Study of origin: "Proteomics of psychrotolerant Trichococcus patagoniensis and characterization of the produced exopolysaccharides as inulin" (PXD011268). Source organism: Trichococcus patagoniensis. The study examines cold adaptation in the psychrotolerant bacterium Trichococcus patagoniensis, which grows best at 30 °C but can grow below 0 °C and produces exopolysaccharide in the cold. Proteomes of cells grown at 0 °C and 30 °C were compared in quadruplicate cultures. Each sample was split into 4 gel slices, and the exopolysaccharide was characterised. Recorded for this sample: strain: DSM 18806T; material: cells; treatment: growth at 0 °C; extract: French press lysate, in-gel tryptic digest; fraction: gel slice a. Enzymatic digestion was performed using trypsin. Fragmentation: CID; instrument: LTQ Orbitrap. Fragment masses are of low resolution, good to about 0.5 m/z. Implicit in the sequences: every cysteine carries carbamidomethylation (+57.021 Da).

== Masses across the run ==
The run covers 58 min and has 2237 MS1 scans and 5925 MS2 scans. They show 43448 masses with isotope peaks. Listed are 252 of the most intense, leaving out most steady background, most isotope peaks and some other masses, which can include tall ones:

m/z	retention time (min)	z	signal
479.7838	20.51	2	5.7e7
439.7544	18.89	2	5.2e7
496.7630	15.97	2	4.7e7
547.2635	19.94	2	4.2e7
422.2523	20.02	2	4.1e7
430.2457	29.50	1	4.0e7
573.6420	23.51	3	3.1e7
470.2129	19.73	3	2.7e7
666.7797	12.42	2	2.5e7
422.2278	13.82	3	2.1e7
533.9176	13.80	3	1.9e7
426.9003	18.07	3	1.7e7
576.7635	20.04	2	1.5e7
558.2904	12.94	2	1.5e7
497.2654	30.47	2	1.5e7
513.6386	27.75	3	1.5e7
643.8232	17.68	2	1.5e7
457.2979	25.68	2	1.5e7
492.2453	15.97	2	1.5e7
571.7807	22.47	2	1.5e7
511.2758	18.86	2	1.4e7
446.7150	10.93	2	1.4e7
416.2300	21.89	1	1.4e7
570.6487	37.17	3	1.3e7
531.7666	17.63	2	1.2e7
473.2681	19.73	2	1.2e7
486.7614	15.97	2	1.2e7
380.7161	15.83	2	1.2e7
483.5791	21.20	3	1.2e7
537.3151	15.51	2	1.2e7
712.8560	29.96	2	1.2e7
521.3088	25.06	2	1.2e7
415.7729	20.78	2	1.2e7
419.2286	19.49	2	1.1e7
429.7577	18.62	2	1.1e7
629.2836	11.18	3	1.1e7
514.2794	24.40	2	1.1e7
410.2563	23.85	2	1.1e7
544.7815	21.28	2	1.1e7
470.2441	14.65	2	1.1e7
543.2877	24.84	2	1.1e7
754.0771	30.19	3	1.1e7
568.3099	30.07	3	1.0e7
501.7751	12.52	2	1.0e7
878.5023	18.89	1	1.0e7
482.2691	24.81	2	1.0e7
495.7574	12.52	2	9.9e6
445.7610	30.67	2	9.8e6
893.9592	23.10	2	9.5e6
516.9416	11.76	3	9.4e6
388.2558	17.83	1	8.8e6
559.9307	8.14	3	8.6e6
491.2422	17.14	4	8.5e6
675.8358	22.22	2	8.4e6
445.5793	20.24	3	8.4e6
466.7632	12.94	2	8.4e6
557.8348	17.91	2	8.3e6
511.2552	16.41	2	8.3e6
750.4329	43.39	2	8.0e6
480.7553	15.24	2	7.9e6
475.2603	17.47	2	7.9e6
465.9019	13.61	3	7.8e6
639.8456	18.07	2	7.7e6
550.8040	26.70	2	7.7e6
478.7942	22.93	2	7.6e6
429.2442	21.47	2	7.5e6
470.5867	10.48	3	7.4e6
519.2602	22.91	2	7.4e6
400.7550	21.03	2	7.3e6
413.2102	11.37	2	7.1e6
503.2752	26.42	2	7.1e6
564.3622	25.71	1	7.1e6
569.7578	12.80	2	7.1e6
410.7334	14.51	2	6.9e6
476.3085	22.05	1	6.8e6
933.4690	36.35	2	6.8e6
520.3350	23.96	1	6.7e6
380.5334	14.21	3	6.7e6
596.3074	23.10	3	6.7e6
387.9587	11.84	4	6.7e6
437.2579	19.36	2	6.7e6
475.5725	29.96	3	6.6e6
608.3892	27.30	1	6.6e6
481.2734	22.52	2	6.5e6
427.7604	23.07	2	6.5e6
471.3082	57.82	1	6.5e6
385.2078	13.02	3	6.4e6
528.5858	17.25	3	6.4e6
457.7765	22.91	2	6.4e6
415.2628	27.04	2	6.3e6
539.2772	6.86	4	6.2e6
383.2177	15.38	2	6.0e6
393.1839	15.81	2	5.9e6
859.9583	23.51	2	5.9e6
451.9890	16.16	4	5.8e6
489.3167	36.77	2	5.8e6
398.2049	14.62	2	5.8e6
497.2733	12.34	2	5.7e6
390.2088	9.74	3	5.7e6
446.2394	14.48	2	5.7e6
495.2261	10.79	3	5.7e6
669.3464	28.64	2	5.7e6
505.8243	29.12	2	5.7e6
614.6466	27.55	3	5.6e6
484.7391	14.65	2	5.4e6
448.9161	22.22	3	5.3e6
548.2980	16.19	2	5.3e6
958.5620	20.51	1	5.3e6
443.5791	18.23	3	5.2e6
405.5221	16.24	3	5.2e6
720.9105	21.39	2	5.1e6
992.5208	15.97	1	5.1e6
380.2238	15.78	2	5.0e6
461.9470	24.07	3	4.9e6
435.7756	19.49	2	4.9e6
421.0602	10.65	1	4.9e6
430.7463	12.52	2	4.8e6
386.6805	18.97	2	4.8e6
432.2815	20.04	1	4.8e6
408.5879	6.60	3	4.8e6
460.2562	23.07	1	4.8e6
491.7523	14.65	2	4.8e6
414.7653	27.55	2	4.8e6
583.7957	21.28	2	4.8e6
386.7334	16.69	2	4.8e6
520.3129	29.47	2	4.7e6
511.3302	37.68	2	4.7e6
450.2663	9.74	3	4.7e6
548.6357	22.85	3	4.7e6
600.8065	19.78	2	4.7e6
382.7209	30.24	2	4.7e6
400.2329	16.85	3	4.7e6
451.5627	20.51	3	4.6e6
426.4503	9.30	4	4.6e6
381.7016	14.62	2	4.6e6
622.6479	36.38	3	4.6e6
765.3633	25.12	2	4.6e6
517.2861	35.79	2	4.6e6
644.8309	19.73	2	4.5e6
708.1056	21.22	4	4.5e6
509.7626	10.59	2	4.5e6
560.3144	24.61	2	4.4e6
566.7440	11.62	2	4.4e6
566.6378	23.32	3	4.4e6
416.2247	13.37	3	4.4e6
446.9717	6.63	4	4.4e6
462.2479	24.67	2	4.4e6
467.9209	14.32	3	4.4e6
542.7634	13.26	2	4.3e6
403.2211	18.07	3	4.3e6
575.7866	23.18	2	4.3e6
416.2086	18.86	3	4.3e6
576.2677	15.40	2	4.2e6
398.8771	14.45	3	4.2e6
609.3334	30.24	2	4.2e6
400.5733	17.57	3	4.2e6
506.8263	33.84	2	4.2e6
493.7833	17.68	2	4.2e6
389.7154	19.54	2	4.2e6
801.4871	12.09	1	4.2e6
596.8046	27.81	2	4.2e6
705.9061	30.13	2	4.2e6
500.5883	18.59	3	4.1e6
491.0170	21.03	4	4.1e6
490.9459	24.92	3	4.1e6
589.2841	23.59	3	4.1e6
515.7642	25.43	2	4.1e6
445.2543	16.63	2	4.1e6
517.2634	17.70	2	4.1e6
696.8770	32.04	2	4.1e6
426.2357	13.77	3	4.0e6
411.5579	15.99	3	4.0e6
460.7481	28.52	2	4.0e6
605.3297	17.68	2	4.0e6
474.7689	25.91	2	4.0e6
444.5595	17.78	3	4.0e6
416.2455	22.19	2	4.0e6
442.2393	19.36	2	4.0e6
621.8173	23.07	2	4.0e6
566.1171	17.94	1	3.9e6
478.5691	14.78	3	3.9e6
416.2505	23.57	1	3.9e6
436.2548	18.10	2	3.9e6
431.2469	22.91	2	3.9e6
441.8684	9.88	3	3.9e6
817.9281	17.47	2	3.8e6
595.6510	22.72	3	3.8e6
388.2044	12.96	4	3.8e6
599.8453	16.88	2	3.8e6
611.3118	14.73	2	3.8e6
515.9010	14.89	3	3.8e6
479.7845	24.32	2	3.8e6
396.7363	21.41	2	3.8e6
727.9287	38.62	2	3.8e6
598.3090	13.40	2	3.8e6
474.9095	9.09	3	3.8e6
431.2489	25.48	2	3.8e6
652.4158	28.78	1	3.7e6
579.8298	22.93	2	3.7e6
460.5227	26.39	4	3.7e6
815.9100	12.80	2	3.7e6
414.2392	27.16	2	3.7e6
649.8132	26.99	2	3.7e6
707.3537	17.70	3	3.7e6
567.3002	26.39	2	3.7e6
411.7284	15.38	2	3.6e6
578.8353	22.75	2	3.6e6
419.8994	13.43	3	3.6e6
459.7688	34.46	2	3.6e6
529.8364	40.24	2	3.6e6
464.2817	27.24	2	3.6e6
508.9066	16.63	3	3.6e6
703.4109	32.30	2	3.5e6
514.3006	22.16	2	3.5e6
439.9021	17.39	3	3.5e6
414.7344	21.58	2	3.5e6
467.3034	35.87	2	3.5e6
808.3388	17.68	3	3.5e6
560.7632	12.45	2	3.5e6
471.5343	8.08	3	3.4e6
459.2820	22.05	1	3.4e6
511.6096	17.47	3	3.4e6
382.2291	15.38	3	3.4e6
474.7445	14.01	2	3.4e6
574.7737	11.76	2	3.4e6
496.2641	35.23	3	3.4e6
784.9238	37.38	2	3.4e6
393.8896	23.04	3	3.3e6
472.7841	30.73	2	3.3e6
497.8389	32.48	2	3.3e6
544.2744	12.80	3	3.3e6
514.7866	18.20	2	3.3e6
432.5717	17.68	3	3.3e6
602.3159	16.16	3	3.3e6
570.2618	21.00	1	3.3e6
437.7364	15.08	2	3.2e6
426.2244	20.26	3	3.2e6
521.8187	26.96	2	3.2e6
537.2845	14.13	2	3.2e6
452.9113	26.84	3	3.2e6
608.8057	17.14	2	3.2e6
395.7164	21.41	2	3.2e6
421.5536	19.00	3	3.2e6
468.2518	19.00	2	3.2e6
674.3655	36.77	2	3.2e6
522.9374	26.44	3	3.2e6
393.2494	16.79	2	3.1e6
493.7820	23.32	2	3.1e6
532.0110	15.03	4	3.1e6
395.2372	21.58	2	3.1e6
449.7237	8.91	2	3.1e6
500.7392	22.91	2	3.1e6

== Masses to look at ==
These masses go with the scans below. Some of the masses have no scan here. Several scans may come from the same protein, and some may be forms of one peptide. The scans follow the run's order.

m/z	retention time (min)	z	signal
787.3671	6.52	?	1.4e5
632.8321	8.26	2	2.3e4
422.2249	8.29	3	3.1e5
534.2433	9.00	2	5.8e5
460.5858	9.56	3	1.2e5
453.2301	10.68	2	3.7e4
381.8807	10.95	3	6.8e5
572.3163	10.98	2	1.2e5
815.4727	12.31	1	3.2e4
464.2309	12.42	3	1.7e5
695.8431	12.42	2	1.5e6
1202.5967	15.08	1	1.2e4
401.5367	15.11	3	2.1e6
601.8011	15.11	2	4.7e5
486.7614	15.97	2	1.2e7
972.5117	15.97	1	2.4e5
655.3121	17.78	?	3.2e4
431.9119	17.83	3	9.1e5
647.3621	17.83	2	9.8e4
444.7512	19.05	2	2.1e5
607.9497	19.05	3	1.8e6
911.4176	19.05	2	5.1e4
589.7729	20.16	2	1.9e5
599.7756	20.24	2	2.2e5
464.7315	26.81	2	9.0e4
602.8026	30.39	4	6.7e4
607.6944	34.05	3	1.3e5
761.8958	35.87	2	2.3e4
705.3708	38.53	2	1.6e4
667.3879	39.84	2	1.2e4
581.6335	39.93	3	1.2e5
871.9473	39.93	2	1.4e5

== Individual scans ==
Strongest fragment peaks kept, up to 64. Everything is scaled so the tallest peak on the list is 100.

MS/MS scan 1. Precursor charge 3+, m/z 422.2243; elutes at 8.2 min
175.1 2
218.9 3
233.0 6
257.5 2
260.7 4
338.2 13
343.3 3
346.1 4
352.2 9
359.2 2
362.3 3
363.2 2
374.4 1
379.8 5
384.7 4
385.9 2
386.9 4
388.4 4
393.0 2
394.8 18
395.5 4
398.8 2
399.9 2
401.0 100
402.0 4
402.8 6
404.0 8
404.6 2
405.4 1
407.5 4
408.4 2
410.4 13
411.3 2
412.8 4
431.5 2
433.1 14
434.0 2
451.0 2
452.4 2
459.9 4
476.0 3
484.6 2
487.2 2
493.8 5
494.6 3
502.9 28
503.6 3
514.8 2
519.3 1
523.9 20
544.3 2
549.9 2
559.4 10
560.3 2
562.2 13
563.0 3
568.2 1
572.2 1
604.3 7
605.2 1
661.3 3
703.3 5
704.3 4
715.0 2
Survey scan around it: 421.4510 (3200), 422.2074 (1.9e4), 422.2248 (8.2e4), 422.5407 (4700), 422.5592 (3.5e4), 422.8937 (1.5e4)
Best hit: M(ox)LSKQVESAQK 98%
Assigned peaks: 346.1 y3; 352.2 b6 2+; 433.1 y4; 434.0 y4 isotope; 502.9 y9 2+; 559.4 y10 2+; 562.2 y5; 563.0 y5 isotope; 604.3 b5; 605.2 b5 isotope; 661.3 y6; 703.3 b6

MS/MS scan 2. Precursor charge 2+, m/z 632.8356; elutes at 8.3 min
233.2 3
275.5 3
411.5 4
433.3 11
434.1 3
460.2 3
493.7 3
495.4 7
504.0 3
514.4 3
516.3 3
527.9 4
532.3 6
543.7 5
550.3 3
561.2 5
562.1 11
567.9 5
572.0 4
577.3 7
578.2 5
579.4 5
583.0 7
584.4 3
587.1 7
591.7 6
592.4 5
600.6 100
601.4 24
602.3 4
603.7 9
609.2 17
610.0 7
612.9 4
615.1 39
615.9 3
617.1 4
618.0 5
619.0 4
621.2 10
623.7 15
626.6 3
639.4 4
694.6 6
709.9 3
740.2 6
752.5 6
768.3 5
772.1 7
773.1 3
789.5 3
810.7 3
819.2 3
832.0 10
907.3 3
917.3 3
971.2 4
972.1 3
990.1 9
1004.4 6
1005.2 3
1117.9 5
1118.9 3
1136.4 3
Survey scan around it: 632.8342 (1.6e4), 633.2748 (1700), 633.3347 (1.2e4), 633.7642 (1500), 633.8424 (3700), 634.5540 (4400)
Best hit: M(ox)LSKQVESAQK 99%
Assigned peaks: 233.2 a2; 433.3 y4; 562.1 y5; 587.1 b5-NH3; 623.7 parent-H2O 2+; 917.3 y8; 1004.4 y9

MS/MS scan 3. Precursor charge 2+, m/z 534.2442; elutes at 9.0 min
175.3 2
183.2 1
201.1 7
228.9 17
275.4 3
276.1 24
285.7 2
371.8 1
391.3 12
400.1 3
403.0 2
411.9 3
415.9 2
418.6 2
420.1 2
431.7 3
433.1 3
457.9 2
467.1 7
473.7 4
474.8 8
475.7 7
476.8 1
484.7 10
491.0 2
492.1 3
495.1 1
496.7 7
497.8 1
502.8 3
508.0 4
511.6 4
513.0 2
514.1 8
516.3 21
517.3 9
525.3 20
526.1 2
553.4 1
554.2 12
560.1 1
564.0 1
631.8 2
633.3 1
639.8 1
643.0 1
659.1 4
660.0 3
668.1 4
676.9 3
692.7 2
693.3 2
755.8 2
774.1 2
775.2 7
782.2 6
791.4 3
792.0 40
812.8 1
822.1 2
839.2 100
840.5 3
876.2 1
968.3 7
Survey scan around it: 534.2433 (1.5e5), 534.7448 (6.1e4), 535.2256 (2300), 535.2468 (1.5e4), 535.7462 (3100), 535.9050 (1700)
Best hit: VEGNNYDTR 99%
Assigned peaks: 201.1 a2; 228.9 b2; 276.1 y2; 391.3 y3; 400.1 b4; 484.7 y8 2+; 514.1 b5; 525.3 parent-H2O 2+; 554.2 y4; 659.1 b6-H2O; 668.1 y5; 775.2 b7-NH3; 782.2 y6; 792.0 b7; 839.2 y7; 968.3 y8

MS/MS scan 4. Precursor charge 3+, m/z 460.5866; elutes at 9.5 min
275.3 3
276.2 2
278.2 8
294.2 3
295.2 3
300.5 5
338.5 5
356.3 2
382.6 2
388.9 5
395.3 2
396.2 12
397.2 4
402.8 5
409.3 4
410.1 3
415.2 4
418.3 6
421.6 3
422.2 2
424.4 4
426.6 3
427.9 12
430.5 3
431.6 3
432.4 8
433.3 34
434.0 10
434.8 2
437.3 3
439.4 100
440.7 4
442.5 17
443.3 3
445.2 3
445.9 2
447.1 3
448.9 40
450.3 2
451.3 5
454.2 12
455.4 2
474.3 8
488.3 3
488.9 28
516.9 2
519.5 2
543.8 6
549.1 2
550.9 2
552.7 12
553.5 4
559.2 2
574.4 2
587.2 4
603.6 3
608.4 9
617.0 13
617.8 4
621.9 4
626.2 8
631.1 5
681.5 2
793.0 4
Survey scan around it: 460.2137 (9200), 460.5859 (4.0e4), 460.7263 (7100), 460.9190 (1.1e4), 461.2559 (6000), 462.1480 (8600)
Best hit: M(ox)QKLM(ox)EIQKAK 90%
Assigned peaks: 432.4 y7 2+; 454.2 b7 2+; 474.3 y4; 488.9 y8 2+; 552.7 y9 2+; 617.0 y10 2+

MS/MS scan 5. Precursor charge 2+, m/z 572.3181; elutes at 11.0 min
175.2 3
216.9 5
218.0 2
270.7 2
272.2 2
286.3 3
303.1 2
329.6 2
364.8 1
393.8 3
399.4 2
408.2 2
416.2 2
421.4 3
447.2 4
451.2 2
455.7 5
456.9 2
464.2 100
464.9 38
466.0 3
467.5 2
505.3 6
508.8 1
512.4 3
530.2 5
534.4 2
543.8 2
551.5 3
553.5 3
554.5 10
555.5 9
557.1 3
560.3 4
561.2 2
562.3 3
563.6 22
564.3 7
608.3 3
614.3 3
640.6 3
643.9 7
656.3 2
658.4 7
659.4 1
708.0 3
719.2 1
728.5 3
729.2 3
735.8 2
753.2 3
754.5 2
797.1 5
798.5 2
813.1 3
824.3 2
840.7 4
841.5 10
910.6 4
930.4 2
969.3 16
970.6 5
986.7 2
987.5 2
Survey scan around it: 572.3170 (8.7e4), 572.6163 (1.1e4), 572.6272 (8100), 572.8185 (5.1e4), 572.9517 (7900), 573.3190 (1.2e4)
Best hit: SEIRQNLQR 99%
Assigned peaks: 175.2 y1; 303.1 y2; 416.2 y3; 464.2 y7 2+; 530.2 y4; 563.6 parent-H2O 2+; 614.3 b5; 658.4 y5; 659.4 y5 isotope; 728.5 b6; 841.5 b7; 969.3 b8

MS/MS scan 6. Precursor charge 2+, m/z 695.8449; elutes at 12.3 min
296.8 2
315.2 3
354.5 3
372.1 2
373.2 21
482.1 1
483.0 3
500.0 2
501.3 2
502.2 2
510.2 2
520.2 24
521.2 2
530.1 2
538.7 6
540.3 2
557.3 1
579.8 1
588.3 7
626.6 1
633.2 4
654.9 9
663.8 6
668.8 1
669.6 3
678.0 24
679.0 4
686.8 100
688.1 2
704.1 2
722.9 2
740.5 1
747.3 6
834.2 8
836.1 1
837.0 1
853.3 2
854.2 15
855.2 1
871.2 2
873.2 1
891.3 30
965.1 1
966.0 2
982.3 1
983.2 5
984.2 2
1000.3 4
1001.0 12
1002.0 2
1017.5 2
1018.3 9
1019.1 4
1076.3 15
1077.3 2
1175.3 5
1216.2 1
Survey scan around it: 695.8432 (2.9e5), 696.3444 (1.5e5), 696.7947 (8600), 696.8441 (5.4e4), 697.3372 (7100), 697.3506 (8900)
Best hit: QSVGQGSNIM(ox)PTR 99%
Assigned peaks: 315.2 b3; 373.2 y3; 483.0 b5-NH3; 520.2 y4; 521.2 y4 isotope; 538.7 y10 2+; 588.3 y11 2+; 633.2 y5; 686.8 parent-H2O 2+; 747.3 y6; 834.2 y7; 853.3 b9-H2O; 854.2 b9-NH3; 855.2 b9-NH3 isotope; 871.2 b9; 891.3 y8; 1000.3 b10-H2O; 1018.3 b10; 1019.1 b10 isotope; 1076.3 y10; 1077.3 y10 isotope; 1175.3 y11

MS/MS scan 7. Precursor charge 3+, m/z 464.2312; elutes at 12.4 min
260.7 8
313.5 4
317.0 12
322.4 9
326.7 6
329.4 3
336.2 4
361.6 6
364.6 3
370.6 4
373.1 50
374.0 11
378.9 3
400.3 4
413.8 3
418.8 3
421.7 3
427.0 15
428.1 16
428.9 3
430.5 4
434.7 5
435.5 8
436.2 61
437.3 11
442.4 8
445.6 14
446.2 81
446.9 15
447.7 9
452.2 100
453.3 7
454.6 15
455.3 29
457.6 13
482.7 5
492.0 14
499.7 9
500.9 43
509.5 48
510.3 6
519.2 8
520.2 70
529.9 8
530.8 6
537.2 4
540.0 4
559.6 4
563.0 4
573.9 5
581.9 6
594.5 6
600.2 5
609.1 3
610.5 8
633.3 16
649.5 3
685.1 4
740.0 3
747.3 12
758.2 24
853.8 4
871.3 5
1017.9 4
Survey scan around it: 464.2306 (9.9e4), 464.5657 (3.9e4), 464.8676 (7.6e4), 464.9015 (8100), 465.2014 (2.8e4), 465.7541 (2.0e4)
Same neutral mass as scan 6, in a different charge state and at about the same time. The peaks in common include scan 6's b9, y3, y4, y5 and y6.
Best hit: QSVGQGSNIM(ox)PTR 99%
Assigned peaks: 370.6 b8-H2O 2+; 373.1 y3; 374.0 y3 isotope; 427.0 b9-H2O 2+; 436.2 b9 2+; 446.2 y8 2+; 500.9 b10-H2O 2+; 520.2 y4; 633.3 y5; 747.3 y6; 758.2 b8; 871.3 b9

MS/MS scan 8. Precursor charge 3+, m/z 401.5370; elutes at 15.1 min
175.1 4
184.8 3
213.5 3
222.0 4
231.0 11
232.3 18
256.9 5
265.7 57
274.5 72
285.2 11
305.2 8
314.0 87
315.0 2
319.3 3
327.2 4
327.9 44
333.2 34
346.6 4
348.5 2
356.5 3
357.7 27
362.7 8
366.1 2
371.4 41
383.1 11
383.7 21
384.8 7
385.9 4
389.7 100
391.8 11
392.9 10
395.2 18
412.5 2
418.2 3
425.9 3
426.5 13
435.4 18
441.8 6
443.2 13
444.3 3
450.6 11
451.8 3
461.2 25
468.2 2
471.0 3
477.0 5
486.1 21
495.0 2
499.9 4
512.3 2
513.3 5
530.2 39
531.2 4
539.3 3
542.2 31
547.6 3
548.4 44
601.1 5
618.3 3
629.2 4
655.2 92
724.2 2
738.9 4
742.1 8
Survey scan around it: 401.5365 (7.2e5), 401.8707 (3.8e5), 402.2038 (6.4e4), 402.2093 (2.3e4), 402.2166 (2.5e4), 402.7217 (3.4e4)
Best hit: FHADAISQTGR 99%
Assigned peaks: 175.1 y1; 232.3 y2; 274.5 y5 2+; 285.2 b2; 333.2 y3; 357.7 y7-H2O 2+; 443.2 y4-H2O or a4; 461.2 y4; 486.1 b9 2+; 542.2 b5; 548.4 y5; 655.2 b6

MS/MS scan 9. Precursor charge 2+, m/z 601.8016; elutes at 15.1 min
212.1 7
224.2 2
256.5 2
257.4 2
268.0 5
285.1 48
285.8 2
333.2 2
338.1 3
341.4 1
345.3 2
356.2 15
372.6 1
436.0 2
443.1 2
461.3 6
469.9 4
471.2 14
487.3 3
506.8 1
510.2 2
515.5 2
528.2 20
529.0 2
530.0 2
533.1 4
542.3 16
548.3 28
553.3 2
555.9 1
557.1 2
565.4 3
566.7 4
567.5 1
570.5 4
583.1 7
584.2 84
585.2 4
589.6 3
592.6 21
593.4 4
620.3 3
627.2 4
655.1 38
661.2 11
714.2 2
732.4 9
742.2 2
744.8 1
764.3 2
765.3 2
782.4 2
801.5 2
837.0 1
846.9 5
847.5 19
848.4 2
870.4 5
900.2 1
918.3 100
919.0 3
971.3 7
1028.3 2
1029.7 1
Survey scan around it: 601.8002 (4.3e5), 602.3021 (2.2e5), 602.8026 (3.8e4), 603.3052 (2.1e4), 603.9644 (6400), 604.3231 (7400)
The same neutral mass as scan 8, in a different charge state and at about the same time. Shared peaks include scan 8's b2, b5, b6, y3, y4 and y5.
Best hit: FHADAISQTGR 99%
Assigned peaks: 285.1 b2; 333.2 y3; 338.1 b3-H2O; 356.2 b3; 461.3 y4; 471.2 b4; 528.2 y10 2+; 542.3 b5; 548.3 y5; 592.6 parent-H2O 2+; 655.1 b6; 661.2 y6; 732.4 y7; 847.5 y8; 848.4 y8 isotope; 870.4 b8; 918.3 y9; 971.3 b9

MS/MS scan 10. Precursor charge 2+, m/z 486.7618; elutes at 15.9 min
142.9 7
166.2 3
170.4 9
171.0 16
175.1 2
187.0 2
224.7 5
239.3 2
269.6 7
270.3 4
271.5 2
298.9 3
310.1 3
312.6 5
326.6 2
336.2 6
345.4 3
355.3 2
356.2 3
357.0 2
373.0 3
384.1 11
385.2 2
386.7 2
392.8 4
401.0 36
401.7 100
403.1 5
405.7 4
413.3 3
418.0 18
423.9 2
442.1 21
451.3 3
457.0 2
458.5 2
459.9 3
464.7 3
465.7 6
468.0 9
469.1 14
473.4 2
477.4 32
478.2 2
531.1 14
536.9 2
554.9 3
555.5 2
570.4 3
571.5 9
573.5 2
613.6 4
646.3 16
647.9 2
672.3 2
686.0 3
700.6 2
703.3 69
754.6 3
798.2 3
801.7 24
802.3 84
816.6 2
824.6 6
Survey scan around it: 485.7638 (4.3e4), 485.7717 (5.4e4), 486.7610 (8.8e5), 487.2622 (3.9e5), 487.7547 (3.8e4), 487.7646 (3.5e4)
Best hit: AVVGDINER 99%
Assigned peaks: 171.0 b2; 175.1 y1; 401.7 y7 2+; 418.0 y3; 442.1 b5; 477.4 parent-H2O 2+; 531.1 y4; 646.3 y5; 703.3 y6; 798.2 b8; 802.3 y7

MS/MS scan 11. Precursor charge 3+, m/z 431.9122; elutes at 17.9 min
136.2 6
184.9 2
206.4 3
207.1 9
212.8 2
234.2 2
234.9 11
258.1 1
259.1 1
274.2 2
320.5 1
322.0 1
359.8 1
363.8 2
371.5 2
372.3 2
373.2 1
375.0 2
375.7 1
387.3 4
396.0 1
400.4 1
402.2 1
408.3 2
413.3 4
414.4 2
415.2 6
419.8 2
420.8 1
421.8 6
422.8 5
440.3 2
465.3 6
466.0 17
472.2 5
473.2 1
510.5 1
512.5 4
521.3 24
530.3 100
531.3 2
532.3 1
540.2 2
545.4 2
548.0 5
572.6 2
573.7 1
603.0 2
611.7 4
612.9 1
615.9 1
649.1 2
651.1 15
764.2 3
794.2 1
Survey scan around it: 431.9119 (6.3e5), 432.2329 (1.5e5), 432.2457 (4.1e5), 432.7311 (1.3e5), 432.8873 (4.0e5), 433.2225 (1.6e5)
Best hit: AYETGKGSIIVR 99%
Assigned peaks: 136.2 imm. Y; 207.1 a2; 234.9 b2; 387.3 y3; 408.3 y11 3+; 415.2 y8 2+; 465.3 b4; 466.0 y9 2+; 521.3 y10-H2O 2+; 530.3 y10 2+; 611.7 y11 2+

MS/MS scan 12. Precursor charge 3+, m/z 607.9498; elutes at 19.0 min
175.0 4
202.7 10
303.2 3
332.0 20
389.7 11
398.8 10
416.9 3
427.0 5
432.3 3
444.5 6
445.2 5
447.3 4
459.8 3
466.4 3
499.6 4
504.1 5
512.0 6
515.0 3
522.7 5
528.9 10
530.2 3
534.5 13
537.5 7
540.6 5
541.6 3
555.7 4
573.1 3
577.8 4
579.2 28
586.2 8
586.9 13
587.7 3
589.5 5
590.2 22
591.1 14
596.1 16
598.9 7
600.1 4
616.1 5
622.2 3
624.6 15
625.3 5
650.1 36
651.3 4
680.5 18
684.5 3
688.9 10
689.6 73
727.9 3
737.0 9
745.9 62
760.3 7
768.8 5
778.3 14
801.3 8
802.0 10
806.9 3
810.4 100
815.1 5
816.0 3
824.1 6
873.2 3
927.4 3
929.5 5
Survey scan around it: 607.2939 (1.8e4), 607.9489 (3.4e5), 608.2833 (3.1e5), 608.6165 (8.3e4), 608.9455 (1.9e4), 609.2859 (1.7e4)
Best hit: SDEIEKINDQAM(ox)EQR 99%
Assigned peaks: 332.0 b3; 389.7 y6 2+; 427.0 b4-H2O; 445.2 b4; 504.1 y8 2+; 522.7 b9 2+; 579.2 y4; 586.9 b10 2+; 622.2 b11 2+; 624.6 y10 2+; 650.1 y5; 651.3 y5 isotope; 689.6 y11 2+; 737.0 y12-H2O 2+; 745.9 y12 2+; 778.3 y6; 810.4 y13 2+

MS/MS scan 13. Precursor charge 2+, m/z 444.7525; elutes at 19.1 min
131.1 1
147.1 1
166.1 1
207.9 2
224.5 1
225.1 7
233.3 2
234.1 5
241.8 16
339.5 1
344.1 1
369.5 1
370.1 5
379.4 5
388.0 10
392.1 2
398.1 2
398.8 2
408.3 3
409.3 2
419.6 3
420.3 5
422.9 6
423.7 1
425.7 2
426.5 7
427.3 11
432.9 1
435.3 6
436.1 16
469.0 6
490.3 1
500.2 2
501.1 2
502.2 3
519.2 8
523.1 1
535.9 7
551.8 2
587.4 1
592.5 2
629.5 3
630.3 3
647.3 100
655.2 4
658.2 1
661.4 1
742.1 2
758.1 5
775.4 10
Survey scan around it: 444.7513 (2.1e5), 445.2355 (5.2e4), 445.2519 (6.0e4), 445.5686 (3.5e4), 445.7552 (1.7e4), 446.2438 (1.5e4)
Best hit: IQQVWSK 99%
Assigned peaks: 225.1 b2-NH3; 234.1 y2; 241.8 b2; 370.1 b3; 388.0 y6 2+; 420.3 y3; 469.0 b4; 502.2 y4-NH3; 519.2 y4; 630.3 y5-NH3; 647.3 y5; 655.2 b5; 775.4 y6

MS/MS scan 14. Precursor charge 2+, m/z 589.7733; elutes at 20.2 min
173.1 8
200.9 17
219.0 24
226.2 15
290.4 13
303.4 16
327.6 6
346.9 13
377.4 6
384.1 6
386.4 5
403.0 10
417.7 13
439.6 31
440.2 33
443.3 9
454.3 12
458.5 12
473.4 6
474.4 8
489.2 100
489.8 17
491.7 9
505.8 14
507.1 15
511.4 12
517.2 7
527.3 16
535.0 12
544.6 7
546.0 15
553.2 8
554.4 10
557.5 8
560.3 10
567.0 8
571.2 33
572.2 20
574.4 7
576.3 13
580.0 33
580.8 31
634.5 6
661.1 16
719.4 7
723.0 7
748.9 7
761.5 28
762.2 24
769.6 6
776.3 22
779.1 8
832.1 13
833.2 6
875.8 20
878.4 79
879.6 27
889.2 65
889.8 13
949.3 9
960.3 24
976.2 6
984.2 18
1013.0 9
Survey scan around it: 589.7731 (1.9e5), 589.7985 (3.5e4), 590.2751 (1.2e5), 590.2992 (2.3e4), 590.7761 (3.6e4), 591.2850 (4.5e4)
Best hit: M(ox)AALDDEELR 99%
Assigned peaks: 200.9 b2-H2O; 219.0 b2; 403.0 b4; 546.0 y4; 661.1 y5; 762.2 b7; 776.3 y6; 889.2 y7; 960.3 y8

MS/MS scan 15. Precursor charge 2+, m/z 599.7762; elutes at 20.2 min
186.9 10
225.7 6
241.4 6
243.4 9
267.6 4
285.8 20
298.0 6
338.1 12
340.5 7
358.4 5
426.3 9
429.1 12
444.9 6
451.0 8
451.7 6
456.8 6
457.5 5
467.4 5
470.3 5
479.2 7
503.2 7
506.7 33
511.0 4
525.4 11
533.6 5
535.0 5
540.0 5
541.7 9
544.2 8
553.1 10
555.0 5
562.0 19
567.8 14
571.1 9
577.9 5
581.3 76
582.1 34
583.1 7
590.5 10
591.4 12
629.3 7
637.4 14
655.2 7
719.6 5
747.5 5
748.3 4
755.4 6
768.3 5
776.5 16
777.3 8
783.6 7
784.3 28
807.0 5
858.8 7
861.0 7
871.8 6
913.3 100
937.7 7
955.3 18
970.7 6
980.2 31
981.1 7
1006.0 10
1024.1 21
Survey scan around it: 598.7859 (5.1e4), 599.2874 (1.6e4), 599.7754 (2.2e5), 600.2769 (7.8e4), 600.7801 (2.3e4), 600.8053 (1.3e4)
Best hit: DAVEM(ox)GELYR 99%
Assigned peaks: 186.9 b2; 285.8 b3; 338.1 y2; 451.0 y3; 506.7 y8 2+; 562.0 b5; 590.5 parent-H2O 2+; 637.4 y5; 784.3 y6; 913.3 y7; 1024.1 b9

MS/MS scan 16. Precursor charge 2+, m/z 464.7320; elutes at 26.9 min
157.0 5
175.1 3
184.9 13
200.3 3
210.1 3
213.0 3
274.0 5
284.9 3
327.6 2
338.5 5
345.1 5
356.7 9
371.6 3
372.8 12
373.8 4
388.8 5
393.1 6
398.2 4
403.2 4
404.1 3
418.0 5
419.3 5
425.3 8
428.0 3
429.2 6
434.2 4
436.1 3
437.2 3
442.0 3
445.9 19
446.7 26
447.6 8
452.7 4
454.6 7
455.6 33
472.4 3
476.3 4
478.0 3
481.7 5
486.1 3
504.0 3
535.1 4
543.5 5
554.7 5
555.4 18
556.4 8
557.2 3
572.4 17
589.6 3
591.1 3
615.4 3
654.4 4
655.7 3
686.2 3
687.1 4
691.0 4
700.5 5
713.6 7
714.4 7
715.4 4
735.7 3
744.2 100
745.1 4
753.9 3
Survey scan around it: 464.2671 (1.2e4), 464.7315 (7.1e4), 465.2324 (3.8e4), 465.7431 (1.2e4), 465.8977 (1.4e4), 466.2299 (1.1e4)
Best hit: ALGDFSYR 99%
Assigned peaks: 175.1 y1; 184.9 b2; 372.8 y6 2+; 425.3 y3; 455.6 parent-H2O 2+; 486.1 b5-H2O; 504.0 b5; 572.4 y4; 591.1 b6; 687.1 y5; 744.2 y6; 745.1 y6 isotope

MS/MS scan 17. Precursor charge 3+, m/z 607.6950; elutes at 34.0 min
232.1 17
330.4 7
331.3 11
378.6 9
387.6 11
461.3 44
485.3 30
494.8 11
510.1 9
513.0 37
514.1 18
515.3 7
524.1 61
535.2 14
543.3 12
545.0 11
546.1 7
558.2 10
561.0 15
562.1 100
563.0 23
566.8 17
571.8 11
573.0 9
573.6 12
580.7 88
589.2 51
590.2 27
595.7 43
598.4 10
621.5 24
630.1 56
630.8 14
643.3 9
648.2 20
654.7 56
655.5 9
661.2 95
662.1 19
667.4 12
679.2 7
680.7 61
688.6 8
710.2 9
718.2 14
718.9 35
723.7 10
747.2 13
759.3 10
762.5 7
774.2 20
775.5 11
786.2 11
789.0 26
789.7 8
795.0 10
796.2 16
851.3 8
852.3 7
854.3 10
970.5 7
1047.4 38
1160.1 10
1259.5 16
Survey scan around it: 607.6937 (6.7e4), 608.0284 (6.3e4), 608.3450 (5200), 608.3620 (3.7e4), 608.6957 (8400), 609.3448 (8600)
Best hit: none found

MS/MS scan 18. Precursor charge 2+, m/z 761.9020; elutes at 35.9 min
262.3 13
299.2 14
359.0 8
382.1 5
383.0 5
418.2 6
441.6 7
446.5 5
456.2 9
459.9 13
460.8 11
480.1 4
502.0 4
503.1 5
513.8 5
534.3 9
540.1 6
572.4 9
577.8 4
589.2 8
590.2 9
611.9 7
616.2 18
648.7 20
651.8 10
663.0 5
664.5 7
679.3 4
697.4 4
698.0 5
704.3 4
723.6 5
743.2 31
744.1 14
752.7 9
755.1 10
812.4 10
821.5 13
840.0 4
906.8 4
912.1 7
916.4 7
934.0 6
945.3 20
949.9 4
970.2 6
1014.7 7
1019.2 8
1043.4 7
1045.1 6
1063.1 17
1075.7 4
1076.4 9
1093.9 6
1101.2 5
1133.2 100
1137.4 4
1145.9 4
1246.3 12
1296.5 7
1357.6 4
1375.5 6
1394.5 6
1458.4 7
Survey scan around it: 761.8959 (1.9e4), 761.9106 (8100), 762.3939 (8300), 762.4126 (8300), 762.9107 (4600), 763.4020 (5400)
Best hit: ILYGMSELGVTPDK 85%
Assigned peaks: 359.0 y3; 459.9 y4; 616.2 y6; 648.7 y12 2+; 752.7 parent-H2O 2+; 945.3 y9; 1076.4 y10; 1133.2 y11; 1296.5 y12

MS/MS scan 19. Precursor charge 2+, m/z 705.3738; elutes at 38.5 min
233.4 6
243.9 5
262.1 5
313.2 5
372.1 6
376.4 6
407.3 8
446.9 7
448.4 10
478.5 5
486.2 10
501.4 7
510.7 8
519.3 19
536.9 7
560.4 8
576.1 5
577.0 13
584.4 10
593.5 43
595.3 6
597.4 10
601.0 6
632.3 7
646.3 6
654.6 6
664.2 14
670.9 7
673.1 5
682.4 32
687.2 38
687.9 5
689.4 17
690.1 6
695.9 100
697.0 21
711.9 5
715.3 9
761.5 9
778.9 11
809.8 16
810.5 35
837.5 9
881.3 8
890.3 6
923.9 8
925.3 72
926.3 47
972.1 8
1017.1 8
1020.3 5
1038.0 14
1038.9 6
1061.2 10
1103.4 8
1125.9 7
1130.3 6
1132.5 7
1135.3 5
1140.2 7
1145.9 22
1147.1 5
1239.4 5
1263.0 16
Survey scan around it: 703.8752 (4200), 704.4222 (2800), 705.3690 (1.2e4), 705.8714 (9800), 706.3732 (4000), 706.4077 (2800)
Best hit: (pyro)-QIFIDKYGLSDK 99%
Assigned peaks: 262.1 y2; 372.1 b3; 501.4 y5-H2O; 519.3 y5; 584.4 y10-H2O 2+; 593.5 y10 2+; 682.4 y6; 695.9 parent-H2O 2+; 810.5 y7

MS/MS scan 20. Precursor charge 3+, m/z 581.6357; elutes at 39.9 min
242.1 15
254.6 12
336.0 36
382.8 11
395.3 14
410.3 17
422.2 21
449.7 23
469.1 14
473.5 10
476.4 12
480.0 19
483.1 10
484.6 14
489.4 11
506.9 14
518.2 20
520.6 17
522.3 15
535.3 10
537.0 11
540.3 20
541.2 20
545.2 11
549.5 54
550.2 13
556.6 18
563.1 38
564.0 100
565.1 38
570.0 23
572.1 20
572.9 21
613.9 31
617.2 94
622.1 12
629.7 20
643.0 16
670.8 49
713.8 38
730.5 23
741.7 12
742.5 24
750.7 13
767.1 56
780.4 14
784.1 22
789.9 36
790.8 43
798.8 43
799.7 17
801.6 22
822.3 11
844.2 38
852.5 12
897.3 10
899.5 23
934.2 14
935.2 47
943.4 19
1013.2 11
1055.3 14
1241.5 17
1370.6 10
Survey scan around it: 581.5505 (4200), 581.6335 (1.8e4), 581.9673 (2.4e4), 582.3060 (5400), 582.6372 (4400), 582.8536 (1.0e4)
Best hit: IENQEGLDNIDEILK 99%
Assigned peaks: 242.1 y2-H2O; 336.0 b6 2+; 480.0 y8 2+; 506.9 b9 2+; 537.0 y9 2+; 564.0 b10 2+; 613.9 b5; 617.2 y5; 629.7 y11 2+; 730.5 y6; 742.5 b13 2+ or y13-NH3 2+; 750.7 y13 2+; 784.1 b7; 789.9 b14-H2O 2+; 798.8 b14 2+; 844.2 y7; 1013.2 b9; 1241.5 b11; 1370.6 b12

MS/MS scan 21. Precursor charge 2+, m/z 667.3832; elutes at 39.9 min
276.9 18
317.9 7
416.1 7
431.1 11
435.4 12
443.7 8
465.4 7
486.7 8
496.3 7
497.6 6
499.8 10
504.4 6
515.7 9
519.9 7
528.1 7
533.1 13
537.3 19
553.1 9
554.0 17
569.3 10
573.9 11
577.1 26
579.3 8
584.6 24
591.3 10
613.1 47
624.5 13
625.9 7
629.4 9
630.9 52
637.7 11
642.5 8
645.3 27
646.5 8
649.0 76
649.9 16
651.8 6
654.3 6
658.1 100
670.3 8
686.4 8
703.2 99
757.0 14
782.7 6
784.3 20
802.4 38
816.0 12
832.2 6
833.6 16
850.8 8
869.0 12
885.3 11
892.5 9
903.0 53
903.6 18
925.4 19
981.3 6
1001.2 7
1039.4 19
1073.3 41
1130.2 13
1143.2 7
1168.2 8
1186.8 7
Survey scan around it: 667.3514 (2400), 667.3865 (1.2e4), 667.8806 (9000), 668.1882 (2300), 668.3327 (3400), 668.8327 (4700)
Best hit: FLGLTVGLNTNGK 99%
Assigned peaks: 431.1 b4; 528.1 y11-H2O 2+; 533.1 y5; 537.3 y11 2+; 613.1 b6-H2O; 630.9 b6; 658.1 parent-H2O 2+; 670.3 b7-H2O; 703.2 y7; 784.3 y8-H2O or b8-NH3; 802.4 y8; 885.3 y9-H2O; 903.0 y9; 1073.3 y11; 1130.2 b11

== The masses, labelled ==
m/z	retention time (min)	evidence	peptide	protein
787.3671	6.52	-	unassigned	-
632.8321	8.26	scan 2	M(ox)LSKQVESAQK	secA
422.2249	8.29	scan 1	M(ox)LSKQVESAQK	secA
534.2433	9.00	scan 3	VEGNNYDTR	secA
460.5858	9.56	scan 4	M(ox)QKLM(ox)EIQKAK	secA
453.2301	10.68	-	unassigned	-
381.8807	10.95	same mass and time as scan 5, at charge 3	SEIRQNLQR	secA
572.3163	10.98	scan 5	SEIRQNLQR	secA
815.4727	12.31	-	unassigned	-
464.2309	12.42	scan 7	QSVGQGSNIM(ox)PTR	secA
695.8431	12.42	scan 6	QSVGQGSNIM(ox)PTR	secA
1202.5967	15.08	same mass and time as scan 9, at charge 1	FHADAISQTGR	gyrA
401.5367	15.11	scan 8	FHADAISQTGR	gyrA
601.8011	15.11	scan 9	FHADAISQTGR	gyrA
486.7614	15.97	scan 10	AVVGDINER	secA
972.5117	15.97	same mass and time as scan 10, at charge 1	AVVGDINER	secA
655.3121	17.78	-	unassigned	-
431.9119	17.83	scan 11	AYETGKGSIIVR	gyrA
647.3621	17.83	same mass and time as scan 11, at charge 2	AYETGKGSIIVR	gyrA
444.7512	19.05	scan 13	IQQVWSK	secA
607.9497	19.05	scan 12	SDEIEKINDQAM(ox)EQR	gyrA
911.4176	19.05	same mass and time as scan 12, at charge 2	SDEIEKINDQAM(ox)EQR	gyrA
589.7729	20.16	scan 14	M(ox)AALDDEELR	secA
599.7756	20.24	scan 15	DAVEM(ox)GELYR	secA
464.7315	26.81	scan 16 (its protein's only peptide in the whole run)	ALGDFSYR	SH3 domain-containing protein (A0A2T5IL58) (rests on one peptide)
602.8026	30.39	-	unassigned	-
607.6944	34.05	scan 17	unassigned	-
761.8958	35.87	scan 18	ILYGMSELGVTPDK	gyrA
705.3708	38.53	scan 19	(pyro)-QIFIDKYGLSDK	gyrA
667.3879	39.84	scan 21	FLGLTVGLNTNGK	secA
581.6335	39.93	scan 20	IENQEGLDNIDEILK	Pyruvate kinase (A0A2T5ILI6)
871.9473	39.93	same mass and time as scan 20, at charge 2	IENQEGLDNIDEILK	Pyruvate kinase (A0A2T5ILI6)

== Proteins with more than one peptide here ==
- Scans 1, 2, 3, 4, 5, 6, 7, 10, 13, 14, 15 and 21: 10 peptides of Protein translocase subunit SecA (secA, A0A2T5IMH3). These scans cover residues 33-42, 137-159, 417-425, 554-560, 576-586, 588-596, 780-801 and 824-834 of its 849 residues.
- Scans 8, 9, 11, 12, 18 and 19: 5 peptides of DNA gyrase subunit A (gyrA, A0A2T5IIJ2). These scans cover residues 2-16, 53-66, 237-248, 412-423 and 779-789 of its 875 residues.